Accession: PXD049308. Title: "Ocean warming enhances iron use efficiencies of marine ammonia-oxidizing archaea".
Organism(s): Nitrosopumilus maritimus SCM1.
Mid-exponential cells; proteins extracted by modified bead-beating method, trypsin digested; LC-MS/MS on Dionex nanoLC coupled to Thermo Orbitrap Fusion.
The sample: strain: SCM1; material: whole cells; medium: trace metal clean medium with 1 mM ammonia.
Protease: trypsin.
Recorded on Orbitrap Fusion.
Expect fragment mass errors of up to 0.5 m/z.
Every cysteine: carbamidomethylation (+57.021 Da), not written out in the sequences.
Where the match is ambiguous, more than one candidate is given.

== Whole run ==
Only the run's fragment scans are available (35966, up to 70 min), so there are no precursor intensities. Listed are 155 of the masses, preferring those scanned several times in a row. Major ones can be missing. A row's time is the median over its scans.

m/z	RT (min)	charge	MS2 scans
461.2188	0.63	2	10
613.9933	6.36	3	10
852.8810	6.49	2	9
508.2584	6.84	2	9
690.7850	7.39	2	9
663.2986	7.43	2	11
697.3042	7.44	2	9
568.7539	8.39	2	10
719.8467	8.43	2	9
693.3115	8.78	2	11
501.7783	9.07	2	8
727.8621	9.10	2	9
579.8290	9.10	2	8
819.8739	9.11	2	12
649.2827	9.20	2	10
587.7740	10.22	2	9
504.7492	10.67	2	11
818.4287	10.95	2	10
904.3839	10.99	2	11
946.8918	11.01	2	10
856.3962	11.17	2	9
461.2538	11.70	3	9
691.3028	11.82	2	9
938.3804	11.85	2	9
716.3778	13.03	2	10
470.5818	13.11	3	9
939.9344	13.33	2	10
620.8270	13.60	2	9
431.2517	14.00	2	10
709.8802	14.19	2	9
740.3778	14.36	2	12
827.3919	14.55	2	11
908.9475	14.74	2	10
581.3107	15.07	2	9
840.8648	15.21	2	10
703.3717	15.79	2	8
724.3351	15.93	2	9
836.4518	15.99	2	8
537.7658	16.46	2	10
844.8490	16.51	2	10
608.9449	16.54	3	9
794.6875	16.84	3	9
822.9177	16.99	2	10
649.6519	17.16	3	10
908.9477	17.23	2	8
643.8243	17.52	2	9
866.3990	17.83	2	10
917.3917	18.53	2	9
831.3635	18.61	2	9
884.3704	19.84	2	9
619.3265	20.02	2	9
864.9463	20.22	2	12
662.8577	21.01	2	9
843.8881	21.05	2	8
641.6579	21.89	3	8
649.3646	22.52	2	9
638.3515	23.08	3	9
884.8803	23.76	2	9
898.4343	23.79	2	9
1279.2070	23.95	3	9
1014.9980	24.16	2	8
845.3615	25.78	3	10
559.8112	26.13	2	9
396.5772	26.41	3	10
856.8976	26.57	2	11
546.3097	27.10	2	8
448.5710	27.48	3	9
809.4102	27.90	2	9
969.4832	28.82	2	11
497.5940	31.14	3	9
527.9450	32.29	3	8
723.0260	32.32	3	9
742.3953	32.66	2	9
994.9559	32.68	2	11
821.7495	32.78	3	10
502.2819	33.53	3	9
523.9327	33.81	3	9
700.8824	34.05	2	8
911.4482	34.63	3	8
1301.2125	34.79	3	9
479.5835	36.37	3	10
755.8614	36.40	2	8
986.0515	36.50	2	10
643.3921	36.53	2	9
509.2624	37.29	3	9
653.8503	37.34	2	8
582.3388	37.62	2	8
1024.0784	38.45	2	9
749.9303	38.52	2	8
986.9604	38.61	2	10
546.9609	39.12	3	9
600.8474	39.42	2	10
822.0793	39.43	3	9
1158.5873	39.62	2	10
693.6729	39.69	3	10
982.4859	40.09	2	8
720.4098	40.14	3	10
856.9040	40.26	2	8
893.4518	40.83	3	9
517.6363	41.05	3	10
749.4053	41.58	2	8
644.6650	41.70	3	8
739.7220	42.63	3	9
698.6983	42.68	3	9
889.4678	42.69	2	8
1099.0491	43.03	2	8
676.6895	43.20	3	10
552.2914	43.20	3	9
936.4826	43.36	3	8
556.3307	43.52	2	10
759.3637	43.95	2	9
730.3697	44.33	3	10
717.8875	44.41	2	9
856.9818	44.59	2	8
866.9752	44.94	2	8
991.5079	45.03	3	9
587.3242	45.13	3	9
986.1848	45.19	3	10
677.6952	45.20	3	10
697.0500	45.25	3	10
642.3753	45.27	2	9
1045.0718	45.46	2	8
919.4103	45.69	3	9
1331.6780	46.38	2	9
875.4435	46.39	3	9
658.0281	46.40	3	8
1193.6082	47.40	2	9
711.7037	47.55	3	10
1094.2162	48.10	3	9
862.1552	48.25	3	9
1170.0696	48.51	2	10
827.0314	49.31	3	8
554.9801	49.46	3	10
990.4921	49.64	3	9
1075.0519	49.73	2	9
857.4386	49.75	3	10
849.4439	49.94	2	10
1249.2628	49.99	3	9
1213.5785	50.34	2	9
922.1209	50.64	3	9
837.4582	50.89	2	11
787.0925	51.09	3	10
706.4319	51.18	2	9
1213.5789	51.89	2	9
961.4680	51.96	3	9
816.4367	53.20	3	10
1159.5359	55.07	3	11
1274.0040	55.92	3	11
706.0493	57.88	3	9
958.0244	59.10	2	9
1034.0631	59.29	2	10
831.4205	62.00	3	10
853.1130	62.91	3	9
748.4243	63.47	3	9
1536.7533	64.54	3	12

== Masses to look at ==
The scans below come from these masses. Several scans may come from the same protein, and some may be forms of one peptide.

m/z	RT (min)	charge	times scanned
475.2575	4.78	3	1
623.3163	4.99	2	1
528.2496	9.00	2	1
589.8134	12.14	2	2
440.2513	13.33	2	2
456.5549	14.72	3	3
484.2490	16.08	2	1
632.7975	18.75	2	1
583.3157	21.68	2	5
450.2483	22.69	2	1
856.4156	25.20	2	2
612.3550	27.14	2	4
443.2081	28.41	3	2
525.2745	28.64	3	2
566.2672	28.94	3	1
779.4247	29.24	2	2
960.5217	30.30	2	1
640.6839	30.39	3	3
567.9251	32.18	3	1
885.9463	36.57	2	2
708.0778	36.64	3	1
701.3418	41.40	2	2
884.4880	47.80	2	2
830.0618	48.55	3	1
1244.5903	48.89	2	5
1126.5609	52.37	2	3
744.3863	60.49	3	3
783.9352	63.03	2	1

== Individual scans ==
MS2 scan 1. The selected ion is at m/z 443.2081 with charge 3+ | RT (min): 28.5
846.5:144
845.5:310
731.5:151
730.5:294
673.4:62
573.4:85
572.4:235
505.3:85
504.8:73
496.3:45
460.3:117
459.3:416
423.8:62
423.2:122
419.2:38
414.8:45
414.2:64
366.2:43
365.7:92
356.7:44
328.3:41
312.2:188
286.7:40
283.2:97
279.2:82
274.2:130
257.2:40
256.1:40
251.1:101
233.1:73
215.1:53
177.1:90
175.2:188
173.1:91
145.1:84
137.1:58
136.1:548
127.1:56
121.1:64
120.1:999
Putative IDs:
1) DGFYDGTLFHR - 0.99
Matched peaks:
120.1	Imm-F
136.1	Imm-Y
145.1	a2
173.1	b2
175.2	y1
286.7	y4++
312.2	y2
356.7	y6-H2O++
365.7	y6++
414.2	y7-H2O++
423.2	y7++
459.3	y3
460.3	y3 iso1
504.8	y8++
572.4	y4
573.4	y4 iso1
673.4	y5
730.5	y6
731.5	y6 iso1
845.5	y7
846.5	y7 iso1

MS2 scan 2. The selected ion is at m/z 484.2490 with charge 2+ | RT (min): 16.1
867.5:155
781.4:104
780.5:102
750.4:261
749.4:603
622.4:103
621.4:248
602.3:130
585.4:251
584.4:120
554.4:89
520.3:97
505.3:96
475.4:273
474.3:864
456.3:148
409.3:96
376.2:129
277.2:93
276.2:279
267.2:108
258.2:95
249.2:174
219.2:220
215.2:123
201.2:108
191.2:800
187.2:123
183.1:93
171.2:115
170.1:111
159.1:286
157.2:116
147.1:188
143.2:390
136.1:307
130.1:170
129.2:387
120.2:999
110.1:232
Putative IDs:
1) AFFQPTEK - 0.99
Matched peaks:
120.2	Imm-F
129.2	y1-H2O
147.1	y1
191.2	a2
201.2	b2-H2O
219.2	b2
258.2	y2-H2O
276.2	y2
456.3	y4-H2O
474.3	y4
584.4	y5-H2O
585.4	y5-NH3
602.3	y5
749.4	y6
750.4	y6 iso1

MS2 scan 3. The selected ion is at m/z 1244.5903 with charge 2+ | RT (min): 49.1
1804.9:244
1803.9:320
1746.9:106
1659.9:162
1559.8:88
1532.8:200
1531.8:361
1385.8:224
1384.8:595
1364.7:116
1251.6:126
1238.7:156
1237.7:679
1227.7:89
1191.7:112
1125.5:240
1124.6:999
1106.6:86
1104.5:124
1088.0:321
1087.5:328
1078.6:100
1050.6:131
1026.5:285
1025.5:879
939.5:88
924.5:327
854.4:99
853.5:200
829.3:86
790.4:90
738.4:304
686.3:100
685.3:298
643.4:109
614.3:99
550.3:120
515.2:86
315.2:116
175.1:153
Putative IDs:
1) AQDPDSAGSQFFIVTADSTFLDR - 0.99
Matched peaks:
175.1	y1
315.2	b3
550.3	y4
614.3	b6
685.3	b7
686.3	b7 iso1
738.4	y6
829.3	b9
853.5	y7
854.4	y7 iso1
924.5	y8
939.5	b10-H2O
1025.5	y9
1026.5	y9 iso1
1078.6	y20-H2O++
1087.5	y20++
1104.5	b11
1106.6	y10-H2O
1124.6	y10
1125.5	y10 iso1
1237.7	y11
1238.7	y11 iso1
1251.6	b12
1364.7	b13
1384.8	y12
1385.8	y12 iso1
1531.8	y13
1532.8	y13 iso1
1659.9	y14
1746.9	y15
1803.9	y16
1804.9	y16 iso1

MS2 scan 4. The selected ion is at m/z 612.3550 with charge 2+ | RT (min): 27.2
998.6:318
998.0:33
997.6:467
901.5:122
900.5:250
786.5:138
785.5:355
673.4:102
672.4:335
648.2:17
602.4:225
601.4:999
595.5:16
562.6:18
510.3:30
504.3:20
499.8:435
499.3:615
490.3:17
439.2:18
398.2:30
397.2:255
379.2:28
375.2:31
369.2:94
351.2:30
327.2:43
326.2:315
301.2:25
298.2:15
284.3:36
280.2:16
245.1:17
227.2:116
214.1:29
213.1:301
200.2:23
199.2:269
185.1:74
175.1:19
Putative IDs:
1) LLPDLAPETVR - 0.99
Matched peaks:
175.1	y1
199.2	a2
227.2	b2
301.2	y5++
375.2	y3
439.2	b4
499.3	y9++
504.3	y4
601.4	y5
602.4	y5 iso1
672.4	y6
673.4	y6 iso1
785.5	y7
786.5	y7 iso1
900.5	y8
901.5	y8 iso1
997.6	y9

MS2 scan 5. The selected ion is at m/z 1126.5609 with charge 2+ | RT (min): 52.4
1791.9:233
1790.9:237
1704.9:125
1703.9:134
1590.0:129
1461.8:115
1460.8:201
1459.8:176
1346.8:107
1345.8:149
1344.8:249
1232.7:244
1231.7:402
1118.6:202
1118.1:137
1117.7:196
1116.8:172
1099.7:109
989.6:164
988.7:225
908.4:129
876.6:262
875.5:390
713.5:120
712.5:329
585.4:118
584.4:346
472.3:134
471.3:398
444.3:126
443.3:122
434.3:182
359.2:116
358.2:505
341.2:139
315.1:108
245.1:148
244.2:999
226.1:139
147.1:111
Putative IDs:
1) VGTGFSDEDLDQLYQILNPK - 0.99
Matched peaks:
147.1	y1
226.1	y2-H2O
244.2	y2
315.1	b4
341.2	y3-NH3
358.2	y3
359.2	y3 iso1
434.3	a5
444.3	b5-H2O
471.3	y4
472.3	y4 iso1
584.4	y5
585.4	y5 iso1
712.5	y6
713.5	y6 iso1
875.5	y7
876.6	y7 iso1
908.4	b9
988.7	y8
989.6	y8 iso1
1099.7	y9-NH3
1116.8	y9
1117.7	precursor-H2O++
1231.7	y10
1232.7	y10 iso1
1344.8	y11
1345.8	y11 iso1
1459.8	y12
1703.9	y14
1704.9	y14 iso1
1790.9	y15
1791.9	y15 iso1

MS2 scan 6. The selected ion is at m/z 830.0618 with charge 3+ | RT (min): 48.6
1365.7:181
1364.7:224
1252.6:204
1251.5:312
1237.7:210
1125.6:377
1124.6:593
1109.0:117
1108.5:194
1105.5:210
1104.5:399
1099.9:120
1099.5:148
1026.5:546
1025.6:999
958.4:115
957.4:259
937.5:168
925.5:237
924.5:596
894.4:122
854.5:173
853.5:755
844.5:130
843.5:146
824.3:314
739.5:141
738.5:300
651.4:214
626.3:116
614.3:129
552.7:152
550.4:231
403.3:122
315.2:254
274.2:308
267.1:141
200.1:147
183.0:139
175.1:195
Same neutral mass as scan 3, at another charge. Recurring here: that scan's y1, y4, y6, y7, y8, y9, y10 and y11.
Putative IDs:
1) AQDPDSAGSQFFIVTADSTFLDR - 0.99
Matched peaks:
175.1	y1
200.1	b2
315.2	b3
403.3	y3
550.4	y4
552.7	b11++
614.3	b6
626.3	b12++
651.4	y5
738.5	y6
739.5	y6 iso1
824.3	precursor-H2O+++
853.5	y7
854.5	y7 iso1
924.5	y8
925.5	y8 iso1
957.4	b10
958.4	b10 iso1
1025.6	y9
1026.5	y9 iso1
1099.9	b21++
1104.5	b11
1105.5	b11 iso1
1124.6	y10
1125.6	y10 iso1
1237.7	y11
1251.5	b12
1252.6	b12 iso1
1364.7	b13
1365.7	b13 iso1

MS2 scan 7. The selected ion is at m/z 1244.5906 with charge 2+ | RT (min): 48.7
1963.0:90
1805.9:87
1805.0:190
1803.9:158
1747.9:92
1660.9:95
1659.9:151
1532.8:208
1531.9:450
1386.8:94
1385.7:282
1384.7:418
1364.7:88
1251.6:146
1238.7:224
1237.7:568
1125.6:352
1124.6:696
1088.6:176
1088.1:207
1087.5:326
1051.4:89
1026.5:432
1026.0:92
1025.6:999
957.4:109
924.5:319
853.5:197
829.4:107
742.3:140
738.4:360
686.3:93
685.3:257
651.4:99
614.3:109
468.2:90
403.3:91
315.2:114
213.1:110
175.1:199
Same precursor as scan 3 and at about the same time. Recurring here: scan 3's y9, y10, y11, y12, y13, y14, y16 and y20++.
Putative IDs:
1) AQDPDSAGSQFFIVTADSTFLDR - 0.99
Matched peaks:
175.1	y1
315.2	b3
403.3	y3
614.3	b6
651.4	y5
685.3	b7
686.3	b7 iso1
738.4	y6
742.3	b8
829.4	b9
853.5	y7
924.5	y8
957.4	b10
1025.6	y9
1087.5	y20++
1124.6	y10
1125.6	y10 iso1
1237.7	y11
1238.7	y11 iso1
1251.6	b12
1364.7	b13
1384.7	y12
1385.7	y12 iso1
1531.9	y13
1532.8	y13 iso1
1659.9	y14
1660.9	y14 iso1
1803.9	y16
1805.0	y16 iso1

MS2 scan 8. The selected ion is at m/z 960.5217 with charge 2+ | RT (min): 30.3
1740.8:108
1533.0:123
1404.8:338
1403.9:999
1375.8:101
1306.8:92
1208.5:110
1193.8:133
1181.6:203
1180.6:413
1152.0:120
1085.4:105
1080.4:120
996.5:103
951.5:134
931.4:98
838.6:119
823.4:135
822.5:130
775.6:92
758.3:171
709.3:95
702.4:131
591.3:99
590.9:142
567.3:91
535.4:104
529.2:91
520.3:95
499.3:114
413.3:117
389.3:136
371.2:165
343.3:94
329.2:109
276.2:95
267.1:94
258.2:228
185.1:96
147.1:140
Putative IDs:
1) TSSIQPILLEGKDDYIK - 0.99
Matched peaks:
147.1	y1
258.2	b3-H2O
276.2	b3
371.2	b4-H2O
389.3	b4
499.3	b5-H2O
520.3	y4-H2O
702.4	y12++
709.3	b7-H2O
822.5	b8-H2O
823.4	b8-NH3 or y14++
838.6	y7
951.5	precursor-H2O++
1080.4	y9
1193.8	y10
1306.8	y11
1403.9	y12
1404.8	y12 iso1

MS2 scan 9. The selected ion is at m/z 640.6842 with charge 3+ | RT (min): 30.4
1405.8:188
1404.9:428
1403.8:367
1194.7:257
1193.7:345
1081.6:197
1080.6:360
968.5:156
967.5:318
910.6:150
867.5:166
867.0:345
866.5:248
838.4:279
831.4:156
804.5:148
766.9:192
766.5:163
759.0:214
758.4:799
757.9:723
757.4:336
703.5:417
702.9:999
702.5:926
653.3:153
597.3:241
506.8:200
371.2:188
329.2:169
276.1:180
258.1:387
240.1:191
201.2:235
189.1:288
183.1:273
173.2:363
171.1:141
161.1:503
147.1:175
Same neutral mass as scan 8, in a different charge state and at about the same time. Recurring here: that scan's b3, y1, y7, y9, y10, y12 and y12++.
Putative IDs:
1) TSSIQPILLEGKDDYIK - 0.99
Matched peaks:
147.1	y1
161.1	a2
171.1	b2-H2O
189.1	b2
258.1	b3-H2O
276.1	b3
371.2	b4-H2O
597.3	y10++ or b6-NH3
653.3	y5
702.5	y12++
757.4	y13-H2O++
766.5	y13++
838.4	y7
866.5	y15++
967.5	y8
968.5	y8 iso1
1080.6	y9
1081.6	y9 iso1
1193.7	y10
1194.7	y10 iso1
1403.8	y12

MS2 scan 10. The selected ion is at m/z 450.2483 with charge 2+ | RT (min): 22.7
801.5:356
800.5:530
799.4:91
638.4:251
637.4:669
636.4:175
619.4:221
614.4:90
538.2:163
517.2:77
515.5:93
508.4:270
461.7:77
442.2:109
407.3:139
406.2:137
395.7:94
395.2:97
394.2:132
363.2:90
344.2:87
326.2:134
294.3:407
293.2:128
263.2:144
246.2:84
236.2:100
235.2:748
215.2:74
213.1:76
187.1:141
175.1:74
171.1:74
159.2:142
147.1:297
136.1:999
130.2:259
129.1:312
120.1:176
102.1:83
Putative IDs:
1) VYETLFK - 0.99
Matched peaks:
120.1	Imm-F
129.1	y1-H2O
136.1	Imm-Y
147.1	y1
235.2	a2
263.2	b2
294.3	y2
407.3	y3
508.4	y4
619.4	y5-H2O
637.4	y5
638.4	y5 iso1
800.5	y6

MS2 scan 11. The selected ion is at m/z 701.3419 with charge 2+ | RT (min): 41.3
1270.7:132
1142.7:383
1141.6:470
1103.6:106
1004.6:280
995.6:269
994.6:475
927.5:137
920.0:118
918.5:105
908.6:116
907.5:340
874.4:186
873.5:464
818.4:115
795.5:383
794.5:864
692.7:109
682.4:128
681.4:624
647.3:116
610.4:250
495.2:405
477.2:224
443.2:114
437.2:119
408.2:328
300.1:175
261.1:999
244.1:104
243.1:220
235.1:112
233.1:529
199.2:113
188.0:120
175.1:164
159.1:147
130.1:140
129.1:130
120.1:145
Putative IDs:
1) MEFSILADSFNK - 0.99
Matched peaks:
120.1	Imm-F
129.1	y1-H2O
130.1	y1-NH3
233.1	a2
243.1	b2-H2O
261.1	b2 or y2
408.2	b3 or y3
477.2	b4-H2O
495.2	b4 or y4
610.4	y5
681.4	y6
682.4	y6 iso1
692.7	precursor-H2O++
794.5	y7
795.5	y7 iso1
907.5	y8
908.6	y8 iso1
994.6	y9
995.6	y9 iso1
1141.6	y10
1142.7	y10 iso1
1270.7	y11

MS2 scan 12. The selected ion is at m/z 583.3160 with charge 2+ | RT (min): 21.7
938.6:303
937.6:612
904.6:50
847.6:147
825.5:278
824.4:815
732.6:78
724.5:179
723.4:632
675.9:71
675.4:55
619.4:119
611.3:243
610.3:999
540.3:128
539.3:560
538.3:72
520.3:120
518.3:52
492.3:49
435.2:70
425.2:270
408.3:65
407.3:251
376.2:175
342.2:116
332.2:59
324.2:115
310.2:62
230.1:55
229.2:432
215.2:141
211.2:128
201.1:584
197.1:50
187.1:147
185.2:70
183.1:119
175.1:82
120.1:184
Putative IDs:
1) EVLTLAYSNR - 0.99
Matched peaks:
175.1	y1
201.1	a2
211.2	b2-H2O
229.2	b2
324.2	b3-H2O
342.2	b3
376.2	y3
425.2	b4-H2O
538.3	b5-H2O
539.3	y4
540.3	y4 iso1
610.3	y5
611.3	y5 iso1
723.4	y6
724.5	y6 iso1
824.4	y7
825.5	y7 iso1
937.6	y8
938.6	y8 iso1

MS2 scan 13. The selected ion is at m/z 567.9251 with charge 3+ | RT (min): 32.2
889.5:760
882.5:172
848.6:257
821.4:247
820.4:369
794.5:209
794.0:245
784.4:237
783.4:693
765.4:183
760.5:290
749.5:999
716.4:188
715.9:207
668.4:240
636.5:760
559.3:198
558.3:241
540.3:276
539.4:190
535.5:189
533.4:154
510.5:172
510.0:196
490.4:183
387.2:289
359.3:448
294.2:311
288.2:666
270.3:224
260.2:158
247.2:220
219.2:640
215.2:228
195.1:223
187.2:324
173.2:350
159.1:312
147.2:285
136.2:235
Putative IDs:
1) GHVYTFDVDENFMK - 0.99
Matched peaks:
136.2	Imm-Y
147.2	y1
195.1	b2
260.2	y2-H2O
270.3	y4++
294.2	b3
490.4	y8-H2O++
539.4	y4
540.3	b5-H2O
558.3	b5
668.4	y5
765.4	y6-H2O
783.4	y6
784.4	y6 iso1
820.4	b7
821.4	b7 iso1
882.5	y7

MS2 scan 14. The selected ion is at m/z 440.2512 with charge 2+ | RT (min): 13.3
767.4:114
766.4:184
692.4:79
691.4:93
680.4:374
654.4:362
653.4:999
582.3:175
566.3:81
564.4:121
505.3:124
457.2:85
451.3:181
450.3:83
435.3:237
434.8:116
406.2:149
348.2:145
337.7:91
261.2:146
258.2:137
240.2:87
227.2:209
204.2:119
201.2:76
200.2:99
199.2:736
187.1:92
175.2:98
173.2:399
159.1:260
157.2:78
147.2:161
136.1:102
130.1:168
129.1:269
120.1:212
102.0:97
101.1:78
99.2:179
Putative IDs:
1) IIAFSSGGK - 0.99
Matched peaks:
120.1	Imm-F
129.1	y1-H2O
147.2	y1
187.1	y2-NH3
199.2	a2
204.2	y2
227.2	b2
261.2	y3
348.2	y4
435.3	y5
582.3	y6
653.4	y7
654.4	y7 iso1
766.4	y8
767.4	y8 iso1

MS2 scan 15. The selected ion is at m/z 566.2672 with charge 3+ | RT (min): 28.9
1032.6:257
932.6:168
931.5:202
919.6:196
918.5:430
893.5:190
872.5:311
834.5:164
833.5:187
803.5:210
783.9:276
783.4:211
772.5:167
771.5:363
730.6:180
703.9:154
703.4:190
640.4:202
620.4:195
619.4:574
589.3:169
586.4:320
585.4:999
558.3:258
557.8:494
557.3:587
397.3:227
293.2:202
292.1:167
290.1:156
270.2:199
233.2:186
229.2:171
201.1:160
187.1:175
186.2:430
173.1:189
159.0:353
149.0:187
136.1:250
Putative IDs:
1) MCEVYDKWPELAR - 0.90
Matched peaks:
136.1	Imm-Y
159.0	Imm-W
229.2	y2-NH3
292.1	b2
293.2	y5++
585.4	y5
586.4	y5 iso1
589.3	y9++
703.4	y11++
771.5	y6
772.5	y6 iso1
783.4	y12++

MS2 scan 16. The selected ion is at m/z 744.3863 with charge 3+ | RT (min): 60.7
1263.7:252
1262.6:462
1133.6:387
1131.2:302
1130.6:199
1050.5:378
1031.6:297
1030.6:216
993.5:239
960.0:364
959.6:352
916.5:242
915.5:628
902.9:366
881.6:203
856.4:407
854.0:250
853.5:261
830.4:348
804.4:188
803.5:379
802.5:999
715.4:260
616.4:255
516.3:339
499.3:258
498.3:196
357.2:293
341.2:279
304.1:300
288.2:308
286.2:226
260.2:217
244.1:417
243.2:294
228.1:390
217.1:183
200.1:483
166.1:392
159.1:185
Putative IDs:
1) NLIGTNNEIESMLWNELLK - 0.99
Matched peaks:
159.1	Imm-W
200.1	a2
228.1	b2
243.2	y2-NH3
260.2	y2
341.2	b3
499.3	b5
616.4	y5
715.4	b13++
802.5	y6
803.5	y6 iso1
856.4	b8
915.5	y7
916.5	y7 iso1
993.5	y17-H2O++
1133.6	y9
1262.6	y10
1263.7	y10 iso1

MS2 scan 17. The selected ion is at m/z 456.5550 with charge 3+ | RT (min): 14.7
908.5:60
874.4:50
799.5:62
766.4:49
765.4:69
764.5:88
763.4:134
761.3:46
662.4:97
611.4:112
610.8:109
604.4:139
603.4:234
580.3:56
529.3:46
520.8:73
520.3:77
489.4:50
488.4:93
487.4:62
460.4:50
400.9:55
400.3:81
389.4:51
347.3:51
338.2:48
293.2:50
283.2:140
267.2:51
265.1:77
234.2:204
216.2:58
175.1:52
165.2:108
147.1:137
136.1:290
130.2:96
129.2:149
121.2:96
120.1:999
Putative IDs:
1) FYEEHSDILSK - 0.99
Matched peaks:
120.1	Imm-F
129.2	y1-H2O
136.1	Imm-Y
147.1	y1
216.2	y2-H2O
234.2	y2
283.2	a2
293.2	b2-H2O
347.3	y3
400.3	y7++
460.4	y4
520.3	y9-H2O++
529.3	y9++
610.8	y10++
662.4	y6
799.5	y7
908.5	b7

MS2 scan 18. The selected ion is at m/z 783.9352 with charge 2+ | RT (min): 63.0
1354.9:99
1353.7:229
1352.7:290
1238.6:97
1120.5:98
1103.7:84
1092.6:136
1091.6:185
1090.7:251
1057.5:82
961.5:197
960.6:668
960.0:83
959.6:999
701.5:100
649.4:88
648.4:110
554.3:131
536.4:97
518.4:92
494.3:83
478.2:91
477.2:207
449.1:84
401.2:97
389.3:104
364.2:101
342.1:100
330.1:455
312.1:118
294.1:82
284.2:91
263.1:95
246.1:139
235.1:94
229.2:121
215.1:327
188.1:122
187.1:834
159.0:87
Putative IDs:
1) TIDFMPTILQFLK - 0.90
Matched peaks:
187.1	a2
215.1	b2
312.1	b3-H2O
330.1	b3
389.3	y3-H2O
477.2	b4
478.2	b4 iso1
518.4	y4-NH3
648.4	y5
959.6	y8
1090.7	y9
1091.6	y9 iso1
1352.7	y11
1353.7	y11 iso1

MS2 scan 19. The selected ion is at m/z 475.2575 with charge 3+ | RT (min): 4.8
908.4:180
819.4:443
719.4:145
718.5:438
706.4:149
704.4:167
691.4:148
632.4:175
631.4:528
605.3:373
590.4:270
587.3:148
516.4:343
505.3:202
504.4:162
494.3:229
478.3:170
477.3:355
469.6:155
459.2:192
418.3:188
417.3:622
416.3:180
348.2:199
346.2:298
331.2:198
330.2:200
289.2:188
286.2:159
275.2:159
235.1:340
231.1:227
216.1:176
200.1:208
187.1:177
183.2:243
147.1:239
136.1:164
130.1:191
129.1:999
Putative IDs:
1) EYGSRLITNKDK - 0.99
Matched peaks:
129.1	y1-H2O
136.1	Imm-Y
147.1	y1
330.2	y8+++
416.3	y7++
469.6	precursor-H2O+++
494.3	y8++
504.4	y4
587.3	y5-H2O
605.3	y5
706.4	b6
718.5	y6
719.4	y6 iso1
819.4	b7

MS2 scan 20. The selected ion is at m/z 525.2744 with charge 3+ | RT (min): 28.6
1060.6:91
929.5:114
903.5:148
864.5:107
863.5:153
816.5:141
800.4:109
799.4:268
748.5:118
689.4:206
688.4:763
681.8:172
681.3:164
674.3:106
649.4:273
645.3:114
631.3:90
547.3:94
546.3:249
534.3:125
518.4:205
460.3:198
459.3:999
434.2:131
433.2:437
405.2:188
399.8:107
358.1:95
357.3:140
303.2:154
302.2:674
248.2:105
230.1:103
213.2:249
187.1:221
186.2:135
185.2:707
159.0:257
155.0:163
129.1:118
Putative IDs:
1) VIPGFMIQGGDPNTK - 0.99
Matched peaks:
129.1	y1-H2O
185.2	a2
213.2	b2
230.1	y2-H2O or y4++
248.2	y2
399.8	y8-H2O++
459.3	y4
460.3	y4 iso1
631.3	y6
645.3	b6
681.8	y13++
688.4	y7
689.4	y7 iso1
816.5	y8
929.5	y9
1060.6	y10

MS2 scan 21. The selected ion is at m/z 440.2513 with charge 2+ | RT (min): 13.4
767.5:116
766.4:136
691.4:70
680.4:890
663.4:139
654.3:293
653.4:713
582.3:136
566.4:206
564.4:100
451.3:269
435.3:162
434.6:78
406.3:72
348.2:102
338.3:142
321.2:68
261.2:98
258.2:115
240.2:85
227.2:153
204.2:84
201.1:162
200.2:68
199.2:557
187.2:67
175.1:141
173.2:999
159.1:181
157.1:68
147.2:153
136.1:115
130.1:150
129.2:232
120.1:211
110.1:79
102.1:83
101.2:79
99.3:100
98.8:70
The same precursor as scan 14 and at about the same time. Shared peaks include scan 14's y1, y2, y3, y4, y5, y6, y7 and y8.
Putative IDs:
1) IIAFSSGGK - 0.99
Matched peaks:
120.1	Imm-F
129.2	y1-H2O
147.2	y1
187.2	y2-NH3
199.2	a2
204.2	y2
227.2	b2
261.2	y3
348.2	y4
435.3	y5
564.4	y6-H2O
582.3	y6
653.4	y7
654.3	y7 iso1
766.4	y8

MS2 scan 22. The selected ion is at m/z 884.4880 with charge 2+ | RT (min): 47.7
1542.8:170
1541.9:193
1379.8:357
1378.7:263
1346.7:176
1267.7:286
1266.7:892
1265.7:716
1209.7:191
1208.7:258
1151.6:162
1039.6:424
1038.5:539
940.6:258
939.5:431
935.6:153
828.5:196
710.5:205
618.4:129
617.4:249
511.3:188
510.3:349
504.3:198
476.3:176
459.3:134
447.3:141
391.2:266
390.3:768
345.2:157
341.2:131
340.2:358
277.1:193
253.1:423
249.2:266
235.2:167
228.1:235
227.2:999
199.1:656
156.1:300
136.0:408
Putative IDs:
1) EPLDGVSLMPLINNKK - 0.80
2) something unlisted - 0.20
Matched peaks:
199.1	a2
227.2	b2
340.2	b3
1265.7	b12
1379.8	b13
1541.9	y14
1542.8	y14 iso1

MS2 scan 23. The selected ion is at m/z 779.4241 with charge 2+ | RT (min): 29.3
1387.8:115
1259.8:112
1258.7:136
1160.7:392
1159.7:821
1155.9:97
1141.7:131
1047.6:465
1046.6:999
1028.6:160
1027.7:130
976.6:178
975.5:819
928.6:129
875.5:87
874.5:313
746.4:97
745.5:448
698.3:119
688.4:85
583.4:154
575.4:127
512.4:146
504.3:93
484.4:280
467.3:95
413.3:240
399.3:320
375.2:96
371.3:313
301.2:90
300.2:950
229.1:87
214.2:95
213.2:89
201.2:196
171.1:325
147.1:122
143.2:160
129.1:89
Putative IDs:
1) VAEVLATEGLAEVEK - 0.99
Matched peaks:
129.1	y1-H2O
143.2	a2
147.1	y1
171.1	b2
300.2	b3
371.3	a4
375.2	y3
399.3	b4
484.4	a5
504.3	y4
512.4	b5
575.4	y5
583.4	b6
688.4	y6
745.5	y7
746.4	y7 iso1
874.5	y8
875.5	y8 iso1
975.5	y9
976.6	y9 iso1
1028.6	y10-H2O
1046.6	y10
1047.6	y10 iso1
1141.7	y11-H2O
1159.7	y11
1160.7	y11 iso1
1258.7	y12
1259.8	y12 iso1
1387.8	y13

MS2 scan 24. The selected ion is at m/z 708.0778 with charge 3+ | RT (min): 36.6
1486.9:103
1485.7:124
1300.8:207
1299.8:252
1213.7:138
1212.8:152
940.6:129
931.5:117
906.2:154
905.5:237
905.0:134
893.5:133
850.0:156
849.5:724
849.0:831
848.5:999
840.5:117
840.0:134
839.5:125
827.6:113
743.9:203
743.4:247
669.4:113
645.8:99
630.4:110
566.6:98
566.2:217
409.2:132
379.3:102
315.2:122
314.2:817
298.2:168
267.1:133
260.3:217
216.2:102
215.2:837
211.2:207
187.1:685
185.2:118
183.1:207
Putative IDs:
1) TLVIPISVSGNTIETHTVLK - 0.90
Matched peaks:
187.1	a2
215.2	b2
260.3	y2
314.2	b3
566.2	y16+++
743.4	y14++
827.6	y7
839.5	y16-H2O++
848.5	y16++
905.0	y17++
940.6	y8
1212.8	y11
1213.7	y11 iso1
1299.8	y12
1300.8	y12 iso1
1485.7	y14
1486.9	y14 iso1

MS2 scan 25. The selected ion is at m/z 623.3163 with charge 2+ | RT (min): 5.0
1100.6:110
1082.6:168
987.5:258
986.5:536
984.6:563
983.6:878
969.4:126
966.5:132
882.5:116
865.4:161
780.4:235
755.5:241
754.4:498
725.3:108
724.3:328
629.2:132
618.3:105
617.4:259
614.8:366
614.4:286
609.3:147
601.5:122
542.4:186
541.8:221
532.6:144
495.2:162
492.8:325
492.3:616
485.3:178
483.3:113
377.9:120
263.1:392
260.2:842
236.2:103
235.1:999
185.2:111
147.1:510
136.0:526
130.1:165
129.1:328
Putative IDs:
1) YVTQHNQDLK - 0.99
Matched peaks:
129.1	y1-H2O
147.1	y1
235.1	a2
260.2	y2
263.1	b2
377.9	y6++
483.3	y8-H2O++
485.3	y4-H2O
492.3	b4
614.4	precursor-H2O++
617.4	y5
618.3	y5 iso1
629.2	b5
754.4	y6
755.5	y6 iso1
865.4	y7-NH3
882.5	y7
966.5	y8-NH3
969.4	b8-NH3
983.6	y8
984.6	y8 iso1
986.5	b8
987.5	b8 iso1
1082.6	y9

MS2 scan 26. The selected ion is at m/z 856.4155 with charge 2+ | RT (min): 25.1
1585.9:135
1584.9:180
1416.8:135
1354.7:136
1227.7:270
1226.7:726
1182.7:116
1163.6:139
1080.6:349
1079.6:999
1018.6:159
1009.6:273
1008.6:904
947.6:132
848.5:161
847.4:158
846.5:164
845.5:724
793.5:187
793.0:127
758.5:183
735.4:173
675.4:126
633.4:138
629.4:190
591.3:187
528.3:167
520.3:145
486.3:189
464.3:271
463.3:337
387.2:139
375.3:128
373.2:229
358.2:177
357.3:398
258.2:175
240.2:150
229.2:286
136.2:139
Putative IDs:
1) IDEQFAYSETGNPLK - 0.99
Matched peaks:
136.2	Imm-Y
229.2	b2
357.3	y3
358.2	b3
486.3	b4
528.3	y5
629.4	y6
633.4	b5
758.5	y7
845.5	y8
846.5	y8 iso1
1008.6	y9
1009.6	y9 iso1
1079.6	y10
1080.6	y10 iso1
1226.7	y11
1227.7	y11 iso1
1354.7	y12

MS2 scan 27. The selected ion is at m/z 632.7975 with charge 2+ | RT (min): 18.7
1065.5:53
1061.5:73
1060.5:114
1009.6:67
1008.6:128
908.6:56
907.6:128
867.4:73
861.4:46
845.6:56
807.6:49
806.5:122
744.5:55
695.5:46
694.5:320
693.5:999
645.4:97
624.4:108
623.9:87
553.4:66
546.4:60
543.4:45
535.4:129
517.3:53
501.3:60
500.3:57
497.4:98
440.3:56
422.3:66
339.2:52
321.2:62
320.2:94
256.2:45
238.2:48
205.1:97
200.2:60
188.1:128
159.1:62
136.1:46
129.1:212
Putative IDs:
1) AKPTPYEGTDW - 0.98
Matched peaks:
136.1	Imm-Y
159.1	Imm-W
188.1	y1-NH3
200.2	b2
205.1	y1
320.2	y2
623.9	precursor-H2O++
867.4	y7
1060.5	b10
1061.5	b10 iso1
1065.5	y9

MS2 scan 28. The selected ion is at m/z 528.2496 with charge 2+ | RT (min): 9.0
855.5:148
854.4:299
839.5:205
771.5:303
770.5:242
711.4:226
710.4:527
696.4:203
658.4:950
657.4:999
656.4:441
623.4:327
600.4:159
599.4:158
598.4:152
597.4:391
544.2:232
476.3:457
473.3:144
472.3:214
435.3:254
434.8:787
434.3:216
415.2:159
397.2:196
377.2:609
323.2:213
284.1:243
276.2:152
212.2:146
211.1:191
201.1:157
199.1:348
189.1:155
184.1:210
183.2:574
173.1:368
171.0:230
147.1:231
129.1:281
Putative IDs:
1) ESESFVTEK - 0.99
Matched peaks:
129.1	y1-H2O
147.1	y1
189.1	a2
199.1	b2-H2O
276.2	y2
377.2	y3
415.2	b4-H2O
476.3	y4
623.4	y5
710.4	y6
711.4	y6 iso1
839.5	y7

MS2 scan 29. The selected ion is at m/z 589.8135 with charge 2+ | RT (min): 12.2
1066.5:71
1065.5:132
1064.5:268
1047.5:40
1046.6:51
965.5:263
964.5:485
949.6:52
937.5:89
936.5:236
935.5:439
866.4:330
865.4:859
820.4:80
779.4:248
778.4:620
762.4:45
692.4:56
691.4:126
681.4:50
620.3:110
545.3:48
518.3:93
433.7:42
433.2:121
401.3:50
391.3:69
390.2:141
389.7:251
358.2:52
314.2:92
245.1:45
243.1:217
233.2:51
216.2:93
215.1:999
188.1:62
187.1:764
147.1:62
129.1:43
Putative IDs:
1) TLVSPYQAGSR - 0.99
Matched peaks:
187.1	a2
215.1	b2
245.1	y2-NH3
314.2	b3
389.7	y7++
390.2	y4
401.3	b4
433.2	y8++
518.3	y5
681.4	y6
778.4	y7
779.4	y7 iso1
865.4	y8
866.4	y8 iso1
964.5	y9
965.5	y9 iso1

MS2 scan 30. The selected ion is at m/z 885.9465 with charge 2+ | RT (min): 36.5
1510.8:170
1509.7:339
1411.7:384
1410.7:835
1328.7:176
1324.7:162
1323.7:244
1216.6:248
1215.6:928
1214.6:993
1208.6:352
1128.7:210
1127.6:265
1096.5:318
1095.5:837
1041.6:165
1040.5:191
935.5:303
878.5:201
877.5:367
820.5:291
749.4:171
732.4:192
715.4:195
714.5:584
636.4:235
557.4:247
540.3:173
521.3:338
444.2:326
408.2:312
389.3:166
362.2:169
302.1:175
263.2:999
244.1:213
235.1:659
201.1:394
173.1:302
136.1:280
Putative IDs:
1) SLENISSYYPDIIEK - 0.99
Matched peaks:
136.1	Imm-Y
173.1	a2
201.1	b2
302.1	a3
389.3	y3
444.2	b4
540.3	b5-NH3
557.4	b5
714.5	y6
715.4	y6 iso1
877.5	y7
878.5	y7 iso1
1040.5	y8
1127.6	y9
1128.7	y9 iso1
1214.6	y10
1215.6	y10 iso1

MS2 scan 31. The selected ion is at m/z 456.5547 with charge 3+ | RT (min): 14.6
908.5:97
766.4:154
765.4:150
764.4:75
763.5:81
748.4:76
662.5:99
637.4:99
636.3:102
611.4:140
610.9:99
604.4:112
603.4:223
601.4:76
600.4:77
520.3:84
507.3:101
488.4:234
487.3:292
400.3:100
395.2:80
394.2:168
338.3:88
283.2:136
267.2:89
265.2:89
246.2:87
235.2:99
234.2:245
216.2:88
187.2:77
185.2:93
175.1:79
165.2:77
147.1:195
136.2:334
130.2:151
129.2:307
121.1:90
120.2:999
Same precursor as scan 17 and at about the same time. Shared peaks include scan 17's b7, y1, y2, y6, y7++ and y10++.
Putative IDs:
1) FYEEHSDILSK - 0.99
Matched peaks:
120.2	Imm-F
129.2	y1-H2O
136.2	Imm-Y
147.1	y1
216.2	y2-H2O
234.2	y2
283.2	a2
400.3	y7++
520.3	y9-H2O++
610.9	y10++
662.5	y6
908.5	b7

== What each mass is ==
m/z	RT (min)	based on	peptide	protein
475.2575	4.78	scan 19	EYGSRLITNKDK	tRNA methyltransferase complex GCD14 subunit (A9A497)
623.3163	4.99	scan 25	YVTQHNQDLK	tRNA methyltransferase complex GCD14 subunit (A9A497)
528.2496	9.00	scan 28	ESESFVTEK	Aminotransferase class V (A9A3V9)
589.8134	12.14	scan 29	TLVSPYQAGSR	lig
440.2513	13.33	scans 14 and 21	IIAFSSGGK	Transcriptional regulator, RpiR family (A9A1U2)
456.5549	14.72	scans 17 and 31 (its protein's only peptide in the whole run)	FYEEHSDILSK	Transposase (A9A289) (rests on one peptide)
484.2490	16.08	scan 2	AFFQPTEK	Transcriptional regulator, RpiR family (A9A1U2)
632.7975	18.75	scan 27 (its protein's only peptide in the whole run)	AKPTPYEGTDW	Heme transporter CcmC (A9A1V7) (rests on one peptide)
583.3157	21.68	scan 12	EVLTLAYSNR	hisI
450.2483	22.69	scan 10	VYETLFK	lig
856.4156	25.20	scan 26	IDEQFAYSETGNPLK	Sulfatase (A9A1T3)
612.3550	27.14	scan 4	LLPDLAPETVR	peptidylprolyl isomerase (A9A2V9)
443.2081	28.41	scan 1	DGFYDGTLFHR	peptidylprolyl isomerase (A9A2V9)
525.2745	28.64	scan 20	VIPGFMIQGGDPNTK	peptidylprolyl isomerase (A9A2V9)
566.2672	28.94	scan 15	MCEVYDKWPELAR	Transcriptional regulator, RpiR family (A9A1U2)
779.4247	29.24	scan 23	VAEVLATEGLAEVEK	lig
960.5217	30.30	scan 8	TSSIQPILLEGKDDYIK	Transcriptional regulator, RpiR family (A9A1U2)
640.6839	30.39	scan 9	TSSIQPILLEGKDDYIK	Transcriptional regulator, RpiR family (A9A1U2)
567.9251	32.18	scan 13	GHVYTFDVDENFMK	tRNA methyltransferase complex GCD14 subunit (A9A497)
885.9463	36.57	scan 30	SLENISSYYPDIIEK	lig
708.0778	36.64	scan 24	TLVIPISVSGNTIETHTVLK	Transcriptional regulator, RpiR family (A9A1U2)
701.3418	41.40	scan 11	MEFSILADSFNK	lig
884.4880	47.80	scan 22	EPLDGVSLMPLINNKK (uncertain)	Sulfatase (A9A1T3), if the peptide is right
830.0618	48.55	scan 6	AQDPDSAGSQFFIVTADSTFLDR	peptidylprolyl isomerase (A9A2V9)
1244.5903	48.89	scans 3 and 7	AQDPDSAGSQFFIVTADSTFLDR	peptidylprolyl isomerase (A9A2V9)
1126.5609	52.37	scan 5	VGTGFSDEDLDQLYQILNPK	lig
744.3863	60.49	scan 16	NLIGTNNEIESMLWNELLK	Sulfatase (A9A1T3)
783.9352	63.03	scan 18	TIDFMPTILQFLK	Sulfatase (A9A1T3)

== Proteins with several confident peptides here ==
- Scans 1, 3, 4, 6, 7 and 20: 4 peptides of peptidylprolyl isomerase (Nmar_1740, A9A2V9). These scans cover residues 17-27, 35-60 and 95-117 of its 158 residues.
- Scans 2, 8, 9, 14, 15, 21 and 24: 5 peptides of Transcriptional regulator, RpiR family (Nmar_0167, A9A1U2). These scans cover residues 1-13, 15-22, 73-92, 101-109 and 238-254 of its 323 residues.
- Scans 5, 10, 11, 23, 29 and 30: 6 peptides of DNA ligase (lig, A9A3K1). These scans cover residues 1-12, 116-122, 202-216, 273-287, 407-417 and 475-494 of its 588 residues.
- Scans 13, 19 and 25: 3 peptides of tRNA methyltransferase complex GCD14 subunit (Nmar_0690, A9A497). These scans cover residues 46-57, 122-135 and 149-158 of its 293 residues.
- Scans 16, 18 and 26: 3 peptides of Sulfatase (Nmar_0156, A9A1T3). These scans cover residues 258-270, 294-308 and 351-369 of its 374 residues. Scan 22 may belong here too.